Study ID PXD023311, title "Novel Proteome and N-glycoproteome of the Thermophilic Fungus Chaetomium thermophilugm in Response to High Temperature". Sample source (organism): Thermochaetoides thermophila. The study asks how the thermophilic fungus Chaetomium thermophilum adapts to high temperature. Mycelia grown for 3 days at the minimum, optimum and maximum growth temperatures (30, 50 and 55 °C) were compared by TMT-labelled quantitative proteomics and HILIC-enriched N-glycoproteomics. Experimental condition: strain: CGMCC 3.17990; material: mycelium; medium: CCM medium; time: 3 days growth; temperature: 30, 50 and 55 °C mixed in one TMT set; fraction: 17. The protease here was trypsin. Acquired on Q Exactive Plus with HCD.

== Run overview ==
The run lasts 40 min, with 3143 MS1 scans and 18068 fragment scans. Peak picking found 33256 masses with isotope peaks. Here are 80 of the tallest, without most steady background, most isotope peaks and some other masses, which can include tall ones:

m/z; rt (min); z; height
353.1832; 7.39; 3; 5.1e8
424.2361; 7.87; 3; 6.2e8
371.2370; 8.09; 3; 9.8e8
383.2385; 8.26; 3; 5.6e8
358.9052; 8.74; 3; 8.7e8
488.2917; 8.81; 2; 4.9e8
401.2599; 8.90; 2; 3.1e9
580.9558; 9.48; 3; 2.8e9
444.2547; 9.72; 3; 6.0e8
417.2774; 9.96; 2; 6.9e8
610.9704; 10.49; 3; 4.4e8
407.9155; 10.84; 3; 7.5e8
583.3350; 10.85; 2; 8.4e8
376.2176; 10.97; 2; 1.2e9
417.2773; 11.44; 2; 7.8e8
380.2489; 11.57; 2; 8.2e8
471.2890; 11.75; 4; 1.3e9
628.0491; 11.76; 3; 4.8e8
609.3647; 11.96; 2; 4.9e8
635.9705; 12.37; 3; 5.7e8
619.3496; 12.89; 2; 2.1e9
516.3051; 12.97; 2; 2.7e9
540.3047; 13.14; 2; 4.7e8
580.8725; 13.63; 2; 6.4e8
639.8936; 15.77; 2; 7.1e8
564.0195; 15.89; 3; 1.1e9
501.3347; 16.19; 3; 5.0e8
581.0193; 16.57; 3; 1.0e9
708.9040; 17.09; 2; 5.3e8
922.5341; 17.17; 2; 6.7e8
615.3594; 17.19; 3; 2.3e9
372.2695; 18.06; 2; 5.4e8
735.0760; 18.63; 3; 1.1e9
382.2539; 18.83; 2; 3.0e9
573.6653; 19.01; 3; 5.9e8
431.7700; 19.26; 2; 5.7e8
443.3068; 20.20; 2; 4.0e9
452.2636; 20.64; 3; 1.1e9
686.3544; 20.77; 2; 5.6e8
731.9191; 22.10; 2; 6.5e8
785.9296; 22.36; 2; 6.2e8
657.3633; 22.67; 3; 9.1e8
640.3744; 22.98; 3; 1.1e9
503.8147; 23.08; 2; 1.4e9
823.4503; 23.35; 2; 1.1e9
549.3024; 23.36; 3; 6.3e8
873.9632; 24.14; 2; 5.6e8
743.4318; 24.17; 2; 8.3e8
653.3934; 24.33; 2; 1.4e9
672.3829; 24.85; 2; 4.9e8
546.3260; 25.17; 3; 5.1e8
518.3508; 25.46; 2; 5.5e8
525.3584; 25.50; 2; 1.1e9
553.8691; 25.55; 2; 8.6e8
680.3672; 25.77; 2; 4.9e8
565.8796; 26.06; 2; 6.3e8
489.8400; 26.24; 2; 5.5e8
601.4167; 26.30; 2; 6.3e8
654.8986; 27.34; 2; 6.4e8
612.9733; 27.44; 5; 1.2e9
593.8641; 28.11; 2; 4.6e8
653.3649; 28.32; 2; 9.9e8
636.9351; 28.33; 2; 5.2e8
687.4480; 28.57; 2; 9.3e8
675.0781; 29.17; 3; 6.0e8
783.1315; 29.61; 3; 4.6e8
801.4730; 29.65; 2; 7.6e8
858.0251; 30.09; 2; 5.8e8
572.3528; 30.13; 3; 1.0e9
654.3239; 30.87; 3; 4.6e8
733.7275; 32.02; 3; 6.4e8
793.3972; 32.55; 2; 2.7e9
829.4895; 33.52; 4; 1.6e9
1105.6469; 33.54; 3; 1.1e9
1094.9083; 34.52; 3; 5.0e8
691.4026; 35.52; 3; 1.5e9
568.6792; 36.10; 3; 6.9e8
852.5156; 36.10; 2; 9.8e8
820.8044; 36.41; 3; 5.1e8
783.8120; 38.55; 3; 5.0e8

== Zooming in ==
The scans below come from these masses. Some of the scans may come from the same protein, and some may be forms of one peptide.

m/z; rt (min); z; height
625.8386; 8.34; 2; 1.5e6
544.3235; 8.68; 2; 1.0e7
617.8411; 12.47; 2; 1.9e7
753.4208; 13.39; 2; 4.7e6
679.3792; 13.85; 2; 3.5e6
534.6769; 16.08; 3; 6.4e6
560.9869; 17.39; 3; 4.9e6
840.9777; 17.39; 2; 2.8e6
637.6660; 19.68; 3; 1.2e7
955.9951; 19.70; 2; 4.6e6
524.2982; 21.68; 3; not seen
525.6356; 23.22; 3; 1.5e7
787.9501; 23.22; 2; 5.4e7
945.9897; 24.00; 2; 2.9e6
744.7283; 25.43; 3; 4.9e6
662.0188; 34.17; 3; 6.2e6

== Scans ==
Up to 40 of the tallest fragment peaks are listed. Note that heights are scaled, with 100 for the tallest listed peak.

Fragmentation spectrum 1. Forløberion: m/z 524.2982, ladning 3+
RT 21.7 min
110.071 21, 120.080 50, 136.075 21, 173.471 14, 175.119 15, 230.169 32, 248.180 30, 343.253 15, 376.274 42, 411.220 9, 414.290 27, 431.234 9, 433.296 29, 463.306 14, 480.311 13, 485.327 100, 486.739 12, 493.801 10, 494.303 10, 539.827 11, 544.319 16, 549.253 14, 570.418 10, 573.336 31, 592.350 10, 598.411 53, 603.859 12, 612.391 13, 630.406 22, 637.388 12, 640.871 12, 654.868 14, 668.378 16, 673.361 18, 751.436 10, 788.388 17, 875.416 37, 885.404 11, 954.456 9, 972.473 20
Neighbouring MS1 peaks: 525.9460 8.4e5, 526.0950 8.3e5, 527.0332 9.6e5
Likeliest peptide: [TMT6plex]-LAALPSDELQQR picked at isotope +1
Assignment confidence: secure, 99%
What each peak is: 485.327 b3+; 598.411 b4+; 875.416 y7+; 230.169 tag ion; 414.290 b2+; 972.473 y8+; 673.361 y5+; 788.388 y6+; 544.319 y4+; 175.119 y1+; 343.253 b1+; 486.739 y8++; 570.418 a4+; 954.456 y8-H2O+; 431.234 y3+

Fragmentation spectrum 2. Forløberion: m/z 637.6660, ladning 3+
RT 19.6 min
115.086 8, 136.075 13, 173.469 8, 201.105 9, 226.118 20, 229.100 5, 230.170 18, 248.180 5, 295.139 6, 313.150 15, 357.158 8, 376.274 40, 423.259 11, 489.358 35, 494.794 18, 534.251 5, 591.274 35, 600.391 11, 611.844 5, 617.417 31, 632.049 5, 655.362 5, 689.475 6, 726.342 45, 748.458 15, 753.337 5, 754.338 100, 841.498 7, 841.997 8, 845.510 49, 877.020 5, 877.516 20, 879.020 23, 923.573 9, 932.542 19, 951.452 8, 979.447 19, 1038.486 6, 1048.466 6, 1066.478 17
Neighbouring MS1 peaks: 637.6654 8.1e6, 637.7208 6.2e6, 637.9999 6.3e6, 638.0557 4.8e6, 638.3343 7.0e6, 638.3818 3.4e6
Likeliest peptide: [TMT6plex]-GC[Carbamidomethyl]SGYPQSPMQIK[TMT6plex]
Assignment confidence: secure, 99%
What each peak is: 754.338 b5+; 845.510 y5+; 726.342 a5+; 376.274 y1+; 591.274 b4+; 489.358 y2+; 617.417 y3+; 226.118 int PQ; 979.447 b7+; 932.542 y6+; 230.170 tag ion; 1066.478 b8+; 748.458 y4+; 313.150 int PQS; 136.075 Y immonium; 423.259 y5++; 600.391 y3-NH3+; 201.105 int PM-CO; 951.452 a7+; 357.158 int PMQ; 1048.466 b8-H2O+; 1038.486 a8+; 295.139 int PQS-H2O; 229.100 int PM; 534.251 b3+

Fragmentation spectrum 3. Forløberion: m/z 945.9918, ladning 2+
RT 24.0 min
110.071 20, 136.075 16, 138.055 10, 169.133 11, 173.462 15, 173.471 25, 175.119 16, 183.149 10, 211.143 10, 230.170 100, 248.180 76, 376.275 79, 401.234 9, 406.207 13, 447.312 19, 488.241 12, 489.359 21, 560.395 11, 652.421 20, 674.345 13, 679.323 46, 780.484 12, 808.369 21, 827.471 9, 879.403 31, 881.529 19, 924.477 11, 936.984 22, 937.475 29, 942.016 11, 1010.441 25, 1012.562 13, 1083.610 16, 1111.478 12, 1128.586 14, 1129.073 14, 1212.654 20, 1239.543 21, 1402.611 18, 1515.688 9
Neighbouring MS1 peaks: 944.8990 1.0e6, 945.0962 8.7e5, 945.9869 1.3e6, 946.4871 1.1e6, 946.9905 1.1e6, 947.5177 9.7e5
Likeliest peptide: [TMT6plex]-GNYDEAMTQYIK[TMT6plex]
Assignment confidence: probable, 90%
What each peak is: 230.170 tag ion; 376.275 y1+; 679.323 b4+; 879.403 b6+; 937.475 precursor-NH3++; 1010.441 b7+; 936.984 precursor-H2O++; 489.359 y2+; 808.369 b5+; 1239.543 b9+; 652.421 y3+; 1212.654 y8+; 881.529 y5+; 1402.611 b10+; 136.075 Y immonium; 1083.610 y7+; 1012.562 y6+; 780.484 y4+; 1111.478 b8+; 401.234 b2+; 1515.688 b11+

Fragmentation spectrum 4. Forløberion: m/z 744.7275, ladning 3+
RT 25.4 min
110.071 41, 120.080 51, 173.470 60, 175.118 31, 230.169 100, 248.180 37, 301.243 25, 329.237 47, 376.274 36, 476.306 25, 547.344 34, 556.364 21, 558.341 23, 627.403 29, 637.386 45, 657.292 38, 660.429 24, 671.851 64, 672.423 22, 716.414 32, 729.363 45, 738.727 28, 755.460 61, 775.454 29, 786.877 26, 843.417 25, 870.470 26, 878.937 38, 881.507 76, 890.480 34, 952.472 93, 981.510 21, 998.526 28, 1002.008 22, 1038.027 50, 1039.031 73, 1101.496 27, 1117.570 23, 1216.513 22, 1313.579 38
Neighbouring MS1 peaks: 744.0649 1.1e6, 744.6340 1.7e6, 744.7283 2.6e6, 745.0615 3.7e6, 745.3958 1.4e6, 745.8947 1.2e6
Likeliest peptide: no reliable match

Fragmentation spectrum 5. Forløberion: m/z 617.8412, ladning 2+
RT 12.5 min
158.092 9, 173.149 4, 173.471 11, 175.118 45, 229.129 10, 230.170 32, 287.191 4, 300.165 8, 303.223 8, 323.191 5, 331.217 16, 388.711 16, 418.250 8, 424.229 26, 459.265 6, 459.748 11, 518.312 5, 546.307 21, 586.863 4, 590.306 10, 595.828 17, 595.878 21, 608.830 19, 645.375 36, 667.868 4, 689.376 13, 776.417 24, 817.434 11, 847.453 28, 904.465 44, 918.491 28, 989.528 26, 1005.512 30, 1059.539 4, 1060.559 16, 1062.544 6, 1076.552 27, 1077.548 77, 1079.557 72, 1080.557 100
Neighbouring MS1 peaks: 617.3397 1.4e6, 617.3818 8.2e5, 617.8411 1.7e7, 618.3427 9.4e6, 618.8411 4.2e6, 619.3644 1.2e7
Likeliest peptide: [TMT6plex]-TSQVMAAAAR
Assignment confidence: secure, 99%
What each peak is: 175.118 y1+; 904.465 y9+; 645.375 b4+; 230.170 tag ion; 847.453 b6+; 918.491 b7+; 989.528 b8+; 776.417 b5+; 546.307 b3+; 608.830 precursor-H2O++; 331.217 b1+; 1060.559 b9+; 689.376 y7+; 817.434 y8+; 590.306 y6+; 229.129 y2-NH3+; 158.092 y1-NH3+; 300.165 y3-NH3+; 418.250 b2+; 303.223 a1+; 459.265 y5+; 518.312 a3+

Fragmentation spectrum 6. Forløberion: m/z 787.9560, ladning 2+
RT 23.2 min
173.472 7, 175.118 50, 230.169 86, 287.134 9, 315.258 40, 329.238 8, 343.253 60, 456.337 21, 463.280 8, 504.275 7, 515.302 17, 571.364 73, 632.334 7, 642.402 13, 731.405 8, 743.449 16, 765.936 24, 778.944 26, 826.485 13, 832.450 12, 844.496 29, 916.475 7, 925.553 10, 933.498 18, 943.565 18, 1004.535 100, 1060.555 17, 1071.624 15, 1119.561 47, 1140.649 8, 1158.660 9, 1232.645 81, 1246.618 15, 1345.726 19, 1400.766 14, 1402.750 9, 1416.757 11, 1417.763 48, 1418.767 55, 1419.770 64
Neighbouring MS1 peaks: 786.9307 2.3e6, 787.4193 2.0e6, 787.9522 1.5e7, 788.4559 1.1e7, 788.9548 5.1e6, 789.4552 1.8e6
Likeliest peptide: [TMT6plex]-IIDATTVQSIER
Assignment confidence: probable, 90%
What each peak is: 1004.535 y9+; 230.169 tag ion; 1232.645 y11+; 571.364 b3+; 343.253 b1+; 175.118 y1+; 1119.561 y10+; 315.258 a1+; 844.496 b6+; 778.944 precursor-H2O++; 456.337 b2+; 943.565 b7+; 933.498 y8+; 743.449 b5+; 1071.624 b8+; 642.402 b4+; 826.485 b6-H2O+; 832.450 y7+; 925.553 b7-H2O+; 1158.660 b9+; 287.134 y2-NH3+; 1140.649 b9-H2O+; 731.405 y6+; 504.275 y4+; 632.334 y5+; 916.475 y8-NH3+

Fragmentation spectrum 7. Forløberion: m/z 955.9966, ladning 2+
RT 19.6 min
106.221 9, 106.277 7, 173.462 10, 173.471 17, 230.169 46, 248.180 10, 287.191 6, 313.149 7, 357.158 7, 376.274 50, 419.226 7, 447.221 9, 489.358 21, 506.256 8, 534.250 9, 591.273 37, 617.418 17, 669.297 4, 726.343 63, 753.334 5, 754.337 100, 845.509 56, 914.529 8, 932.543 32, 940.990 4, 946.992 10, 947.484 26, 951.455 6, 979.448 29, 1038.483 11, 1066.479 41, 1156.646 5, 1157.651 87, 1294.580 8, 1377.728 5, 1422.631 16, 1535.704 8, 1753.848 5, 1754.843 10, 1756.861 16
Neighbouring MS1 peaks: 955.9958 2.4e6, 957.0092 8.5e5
Same neutral mass as scan 2, at another charge and at about the same time. Recurring here: that scan's b5+, b7+, b8+, y1+, y2+, y3+, y5+ and y6+.
Likeliest peptide: [TMT6plex]-GC[Carbamidomethyl]SGYPQSPMQIK[TMT6plex]
Assignment confidence: secure, 99%
What each peak is: 754.337 b5+; 1157.651 y8+; 726.343 a5+; 845.509 y5+; 376.274 y1+; 230.169 tag ion; 1066.479 b8+; 591.273 b4+; 932.543 y6+; 979.448 b7+; 947.484 precursor-NH3++; 489.358 y2+; 617.418 y3+; 1422.631 b11+; 1038.483 a8+; 946.992 precursor-H2O++; 447.221 b2+; 534.250 b3+; 1535.704 b12+; 914.529 y6-H2O+; 506.256 a3+; 1294.580 b10+; 419.226 a2+; 313.149 int PQS; 357.158 int PMQ; 951.455 a7+; 287.191 b1+; 1377.728 y10+; 669.297 int PQSPMQ

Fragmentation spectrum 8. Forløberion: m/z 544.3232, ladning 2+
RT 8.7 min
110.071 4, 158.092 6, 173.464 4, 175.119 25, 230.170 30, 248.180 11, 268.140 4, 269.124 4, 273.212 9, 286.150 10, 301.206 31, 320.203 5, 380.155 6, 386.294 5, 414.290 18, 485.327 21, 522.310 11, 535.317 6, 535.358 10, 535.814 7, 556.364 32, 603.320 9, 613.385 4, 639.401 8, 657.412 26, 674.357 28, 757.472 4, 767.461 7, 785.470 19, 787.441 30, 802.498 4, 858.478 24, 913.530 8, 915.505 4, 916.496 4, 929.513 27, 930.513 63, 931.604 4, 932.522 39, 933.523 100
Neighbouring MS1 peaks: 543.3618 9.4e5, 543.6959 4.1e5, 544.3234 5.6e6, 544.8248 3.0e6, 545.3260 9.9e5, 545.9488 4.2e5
Likeliest peptide: [TMT6plex]-AIAATQQR
Assignment confidence: secure, 99%
What each peak is: 556.364 b4+; 301.206 b1+; 787.441 y7+; 230.170 tag ion; 674.357 y6+; 657.412 b5+; 175.119 y1+; 485.327 b3+; 785.470 b6+; 414.290 b2+; 286.150 y2-NH3+; 603.320 y5+; 273.212 a1+; 639.401 b5-H2O+; 913.530 b7+; 767.461 b6-H2O+; 535.814 precursor-NH3++; 535.317 precursor-H2O++; 158.092 y1-NH3+; 386.294 a2+; 757.472 a6+

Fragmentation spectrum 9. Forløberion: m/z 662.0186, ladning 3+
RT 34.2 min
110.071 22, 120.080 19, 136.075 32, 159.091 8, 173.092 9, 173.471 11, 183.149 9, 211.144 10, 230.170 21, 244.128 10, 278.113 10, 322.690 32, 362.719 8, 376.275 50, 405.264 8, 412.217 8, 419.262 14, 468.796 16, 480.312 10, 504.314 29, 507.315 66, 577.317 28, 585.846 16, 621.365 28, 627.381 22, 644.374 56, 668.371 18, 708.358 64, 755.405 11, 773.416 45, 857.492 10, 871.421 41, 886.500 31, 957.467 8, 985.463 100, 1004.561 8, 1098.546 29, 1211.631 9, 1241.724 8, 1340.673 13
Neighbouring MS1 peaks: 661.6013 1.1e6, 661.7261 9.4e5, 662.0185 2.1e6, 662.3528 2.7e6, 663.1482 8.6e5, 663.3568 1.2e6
Likeliest peptide: [TMT6plex]-FAEMYNILEHMK[TMT6plex]
Assignment confidence: secure, 99%
What each peak is: 985.463 b6+; 507.315 y2+; 708.358 b4+; 644.374 y3+; 376.275 y1+; 773.416 y4+; 871.421 b5+; 322.690 y3++; 136.075 Y immonium; 886.500 y5+; 1098.546 b7+; 577.317 b3+; 110.071 H immonium; 230.170 tag ion; 120.080 F immonium; 1340.673 b9+; 755.405 y4-H2O+; 278.113 int YN; 1211.631 b8+; 957.467 a6+

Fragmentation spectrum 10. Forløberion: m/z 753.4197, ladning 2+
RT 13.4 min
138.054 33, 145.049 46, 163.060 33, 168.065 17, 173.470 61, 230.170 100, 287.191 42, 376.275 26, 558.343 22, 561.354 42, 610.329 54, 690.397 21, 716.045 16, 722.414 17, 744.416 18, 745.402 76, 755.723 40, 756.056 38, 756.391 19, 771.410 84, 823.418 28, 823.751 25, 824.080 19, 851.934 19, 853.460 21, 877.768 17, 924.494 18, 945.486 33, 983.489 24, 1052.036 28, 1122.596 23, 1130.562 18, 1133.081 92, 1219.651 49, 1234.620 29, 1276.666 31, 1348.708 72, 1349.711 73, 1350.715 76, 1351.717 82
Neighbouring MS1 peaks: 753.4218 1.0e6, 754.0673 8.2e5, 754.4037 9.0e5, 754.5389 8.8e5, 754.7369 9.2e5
Likeliest peptide: [TMT6plex]-GPPTAYEGQK[TMT6plex]
Assignment confidence: secure, 99%
What each peak is: 230.170 tag ion; 610.329 y9++; 1219.651 y9+; 561.354 y3+; 287.191 b1+; 945.486 b7+; 376.275 y1+; 1122.596 y8+; 853.460 y5+; 690.397 y4+; 744.416 precursor-H2O++; 1130.562 b9+; 924.494 y6+

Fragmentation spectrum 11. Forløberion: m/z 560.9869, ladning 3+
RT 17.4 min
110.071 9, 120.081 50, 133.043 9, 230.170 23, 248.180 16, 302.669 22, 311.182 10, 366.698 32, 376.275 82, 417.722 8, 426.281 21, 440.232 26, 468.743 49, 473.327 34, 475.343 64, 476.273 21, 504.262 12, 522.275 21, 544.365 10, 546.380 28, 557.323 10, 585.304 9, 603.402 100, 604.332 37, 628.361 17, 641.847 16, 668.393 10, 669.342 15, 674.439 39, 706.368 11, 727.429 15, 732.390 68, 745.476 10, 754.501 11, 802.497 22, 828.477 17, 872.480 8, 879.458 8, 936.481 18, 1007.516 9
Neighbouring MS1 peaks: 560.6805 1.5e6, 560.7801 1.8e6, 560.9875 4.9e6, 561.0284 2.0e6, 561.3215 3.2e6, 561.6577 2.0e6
Likeliest peptide: [TMT6plex]-M[Oxidation]VQQFGAAGAVK[TMT6plex]
Assignment confidence: secure, 99%
What each peak is: 603.402 y4+; 376.275 y1+; 732.390 b4+; 475.343 y2+; 120.081 F immonium; 674.439 y5+; 604.332 b3+; 546.380 y3+; 230.170 tag ion; 802.497 y7+; 476.273 b2+; 936.481 b6+; 745.476 y6+; 668.393 b4-CH4SO+; 1007.516 b7+; 879.458 b5+; 872.480 b6-CH4SO+
Probable co-eluting peptide: [TMT6plex]-QAQAVTPPLAPK[TMT6plex]/3 at m/z 560.35, with 473.327 y2+; 544.365 y3+; 557.323 b3+; 628.361 b4+; 727.429 b5+; 754.501 y5+; 828.477 b6+

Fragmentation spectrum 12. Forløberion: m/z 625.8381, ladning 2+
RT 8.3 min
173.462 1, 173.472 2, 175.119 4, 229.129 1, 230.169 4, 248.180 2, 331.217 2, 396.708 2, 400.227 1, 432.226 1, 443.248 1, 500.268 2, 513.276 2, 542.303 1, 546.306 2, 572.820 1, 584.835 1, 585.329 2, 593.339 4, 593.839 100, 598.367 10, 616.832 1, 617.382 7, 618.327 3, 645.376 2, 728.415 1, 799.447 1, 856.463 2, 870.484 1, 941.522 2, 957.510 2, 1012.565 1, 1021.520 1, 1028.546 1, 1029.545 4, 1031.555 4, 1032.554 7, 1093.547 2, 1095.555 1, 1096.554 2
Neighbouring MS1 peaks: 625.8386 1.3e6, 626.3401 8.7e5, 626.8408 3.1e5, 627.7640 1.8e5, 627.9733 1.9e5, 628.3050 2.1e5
Compared with scan 5, the neutral mass is about 15.99 Da heavier. Recurring here: that scan's b1+, b3+, b4+ and y1+.
Likeliest peptide: [TMT6plex]-TSQVM[Oxidation]AAAAR
Assignment confidence: probable, 90%
What each peak is: 593.839 precursor-CH4SO++; 617.382 a4+; 230.169 tag ion; 175.119 y1+; 856.463 y9-CH4SO+; 645.376 b4+; 546.306 b3+; 941.522 b8-CH4SO+; 331.217 b1+; 799.447 b6-CH4SO+; 616.832 precursor-H2O++; 1012.565 b9-CH4SO+; 870.484 b7-CH4SO+; 229.129 y2-NH3+; 542.303 y6-CH4SO+; 728.415 b5-CH4SO+

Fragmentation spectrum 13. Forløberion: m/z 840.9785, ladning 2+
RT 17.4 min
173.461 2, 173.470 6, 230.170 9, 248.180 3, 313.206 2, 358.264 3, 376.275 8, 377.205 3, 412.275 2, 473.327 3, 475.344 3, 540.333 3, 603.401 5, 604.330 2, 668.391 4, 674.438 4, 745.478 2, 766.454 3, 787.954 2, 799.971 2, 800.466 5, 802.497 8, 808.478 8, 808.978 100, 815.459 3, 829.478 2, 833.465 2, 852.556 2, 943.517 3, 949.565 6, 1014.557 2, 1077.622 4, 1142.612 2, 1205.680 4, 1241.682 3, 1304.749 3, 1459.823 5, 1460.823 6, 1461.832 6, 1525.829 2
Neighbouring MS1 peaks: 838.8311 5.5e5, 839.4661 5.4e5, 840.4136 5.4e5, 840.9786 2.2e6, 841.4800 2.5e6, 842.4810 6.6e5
The same neutral mass as scan 11, at another charge and at about the same time. Shared peaks include that scan's b3+, y1+, y2+, y4+, y5+, y6+ and y7+.
Likeliest peptide: [TMT6plex]-M[Oxidation]VQQFGAAGAVK[TMT6plex]
Assignment confidence: secure, 99%
What each peak is: 808.978 precursor-CH4SO++; 230.170 tag ion; 376.275 y1+; 802.497 y7+; 949.565 y8+; 603.401 y4+; 668.391 b4-CH4SO+; 674.438 y5+; 1077.622 y9+; 1205.680 y10+; 540.333 b3-CH4SO+; 1241.682 b11-CH4SO+; 358.264 y1-H2O+; 943.517 b7-CH4SO+; 815.459 b5-CH4SO+; 377.205 b1+; 475.344 y2+; 1304.749 y11+; 1014.557 b8-CH4SO+; 412.275 b2-CH4SO+; 1142.612 b10-CH4SO+; 745.478 y6+; 604.330 b3+

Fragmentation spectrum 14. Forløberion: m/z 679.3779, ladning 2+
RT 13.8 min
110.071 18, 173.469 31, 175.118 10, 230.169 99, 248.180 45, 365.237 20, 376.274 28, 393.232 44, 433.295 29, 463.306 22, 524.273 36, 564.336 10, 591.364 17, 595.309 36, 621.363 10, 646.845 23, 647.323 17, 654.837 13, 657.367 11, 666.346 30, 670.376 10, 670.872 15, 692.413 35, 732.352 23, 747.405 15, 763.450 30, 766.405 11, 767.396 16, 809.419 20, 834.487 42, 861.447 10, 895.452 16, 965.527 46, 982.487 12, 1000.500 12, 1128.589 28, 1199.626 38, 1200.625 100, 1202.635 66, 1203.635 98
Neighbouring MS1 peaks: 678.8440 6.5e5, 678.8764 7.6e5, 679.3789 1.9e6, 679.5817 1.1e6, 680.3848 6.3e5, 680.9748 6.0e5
Likeliest peptide: [TMT6plex]-YMAATQSK[TMT6plex]
Assignment confidence: secure, 99%
What each peak is: 230.169 tag ion; 965.527 y7+; 393.232 b1+; 834.487 y6+; 524.273 b2+; 595.309 b3+; 692.413 y4+; 666.346 b4+; 763.450 y5+; 376.274 y1+; 463.306 y2+; 365.237 a1+; 591.364 y3+; 895.452 b6+; 767.396 b5+; 670.872 precursor-NH3++; 982.487 b7+; 670.376 precursor-H2O++

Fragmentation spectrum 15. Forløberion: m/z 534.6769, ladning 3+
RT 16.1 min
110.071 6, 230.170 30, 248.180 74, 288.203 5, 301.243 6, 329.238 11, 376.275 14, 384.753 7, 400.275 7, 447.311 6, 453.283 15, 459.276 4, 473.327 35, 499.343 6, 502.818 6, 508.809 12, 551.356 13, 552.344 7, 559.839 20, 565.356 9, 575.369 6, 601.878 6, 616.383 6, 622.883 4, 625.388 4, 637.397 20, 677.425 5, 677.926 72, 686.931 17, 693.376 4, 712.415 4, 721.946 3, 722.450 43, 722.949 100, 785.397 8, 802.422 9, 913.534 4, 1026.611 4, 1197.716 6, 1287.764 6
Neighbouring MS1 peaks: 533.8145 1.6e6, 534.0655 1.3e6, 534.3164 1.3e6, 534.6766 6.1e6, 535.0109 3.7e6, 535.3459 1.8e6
Likeliest peptide: [TMT6plex]-LRALGEFLPK[TMT6plex]
Assignment confidence: uncertain, 40%
Also possible: [TMT6plex]-GLTPAEK[TMT6plex]AK[TMT6plex], outside chance, 30%; another sequence or form, outside chance, 30%
The evidence is split between these peptides.
What each peak is, taking the likeliest candidate: 473.327 y2+; 230.170 tag ion; 376.275 y1+; 508.809 b7++; 565.356 b8++; 552.344 y8++

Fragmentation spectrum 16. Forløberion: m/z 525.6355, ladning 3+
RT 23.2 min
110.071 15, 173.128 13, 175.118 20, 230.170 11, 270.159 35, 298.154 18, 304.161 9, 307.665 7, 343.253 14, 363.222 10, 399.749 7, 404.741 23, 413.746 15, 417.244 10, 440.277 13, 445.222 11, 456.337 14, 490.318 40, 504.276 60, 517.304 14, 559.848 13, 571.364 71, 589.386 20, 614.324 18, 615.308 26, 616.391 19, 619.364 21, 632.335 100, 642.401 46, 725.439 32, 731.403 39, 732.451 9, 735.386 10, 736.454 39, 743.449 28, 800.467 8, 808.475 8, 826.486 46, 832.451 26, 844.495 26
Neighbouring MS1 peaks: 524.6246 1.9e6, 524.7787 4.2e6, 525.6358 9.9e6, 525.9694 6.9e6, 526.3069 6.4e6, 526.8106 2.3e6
Same neutral mass as scan 6, in a different charge state and at about the same time. Shared peaks include scan 6's b4+, b5+, b6+, y1+, y4+, y5+, y6+ and y7+.
Likeliest peptide: [TMT6plex]-IIDATTVQSIER
Assignment confidence: secure, 99%
What each peak is: 632.335 y5+; 571.364 b3+; 504.276 y4+; 826.486 b6-H2O+; 642.401 b4+; 731.403 y6+; 725.439 b5-H2O+; 743.449 b5+; 832.451 y7+; 615.308 y5-NH3+; 844.495 b6+; 175.118 y1+; 614.324 y5-H2O+; 456.337 b2+; 343.253 b1+; 230.170 tag ion; 417.244 y3+; 304.161 y2+; 307.665 y5-H2O++

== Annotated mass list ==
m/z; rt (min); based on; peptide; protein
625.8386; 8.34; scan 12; [TMT6plex]-TSQVM[Oxidation]AAAAR; HTH APSES-type domain-containing protein (G0SDE3)
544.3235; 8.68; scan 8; [TMT6plex]-AIAATQQR; HTH APSES-type domain-containing protein (G0SDE3)
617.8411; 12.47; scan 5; [TMT6plex]-TSQVMAAAAR; HTH APSES-type domain-containing protein (G0SDE3)
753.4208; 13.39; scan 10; [TMT6plex]-GPPTAYEGQK[TMT6plex]; E3 ubiquitin-protein ligase PEP5 (G0S204)
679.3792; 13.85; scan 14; [TMT6plex]-YMAATQSK[TMT6plex]; GID complex catalytic subunit 2 (G0SHW4)
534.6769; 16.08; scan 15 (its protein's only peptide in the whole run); [TMT6plex]-LRALGEFLPK[TMT6plex] (only a guess); Ribosome biogenesis protein Urb1 (G0S5S0), if the peptide is right (rests on one peptide)
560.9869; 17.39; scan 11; [TMT6plex]-M[Oxidation]VQQFGAAGAVK[TMT6plex]; Coatomer subunit gamma (G0S125)
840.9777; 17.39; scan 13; [TMT6plex]-M[Oxidation]VQQFGAAGAVK[TMT6plex]; Coatomer subunit gamma (G0S125)
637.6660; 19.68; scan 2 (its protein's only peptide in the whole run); [TMT6plex]-GC[Carbamidomethyl]SGYPQSPMQIK[TMT6plex]; Crh-like protein (G0SA20) (rests on one peptide)
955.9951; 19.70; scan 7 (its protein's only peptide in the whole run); [TMT6plex]-GC[Carbamidomethyl]SGYPQSPMQIK[TMT6plex]; Crh-like protein (G0SA20) (rests on one peptide)
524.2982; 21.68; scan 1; [TMT6plex]-LAALPSDELQQR picked at isotope +1; GID complex catalytic subunit 2 (G0SHW4)
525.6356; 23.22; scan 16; [TMT6plex]-IIDATTVQSIER; Coatomer subunit gamma (G0S125)
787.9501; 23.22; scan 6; [TMT6plex]-IIDATTVQSIER; Coatomer subunit gamma (G0S125)
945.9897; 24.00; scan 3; [TMT6plex]-GNYDEAMTQYIK[TMT6plex]; E3 ubiquitin-protein ligase PEP5 (G0S204)
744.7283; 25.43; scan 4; not assigned; -
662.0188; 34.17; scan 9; [TMT6plex]-FAEMYNILEHMK[TMT6plex]; GID complex catalytic subunit 2 (G0SHW4)

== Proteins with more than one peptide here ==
- Scans 1, 9 and 14: 3 peptides of GID complex catalytic subunit 2 (CTHT_0073600, G0SHW4, Chaetomium thermophilum). These scans cover residues 115-138 and 282-289 of its 373 residues.
- Scans 3 and 10: 2 peptides of E3 ubiquitin-protein ligase PEP5 (CTHT_0015500, G0S204, Chaetomium thermophilum). These scans cover residues 258-267 and 399-410 of its 999 residues.
- Scans 5, 8 and 12: 2 peptides of HTH APSES-type domain-containing protein (CTHT_0051480, G0SDE3, Chaetomium thermophilum). These scans cover residues 227-236 and 603-610 of its 611 residues.
- Scans 6, 11, 13 and 16: 2 peptides of Coatomer subunit gamma (CTHT_0012100, G0S125, Chaetomium thermophilum). These scans cover residues 127-138 and 231-242 of its 917 residues.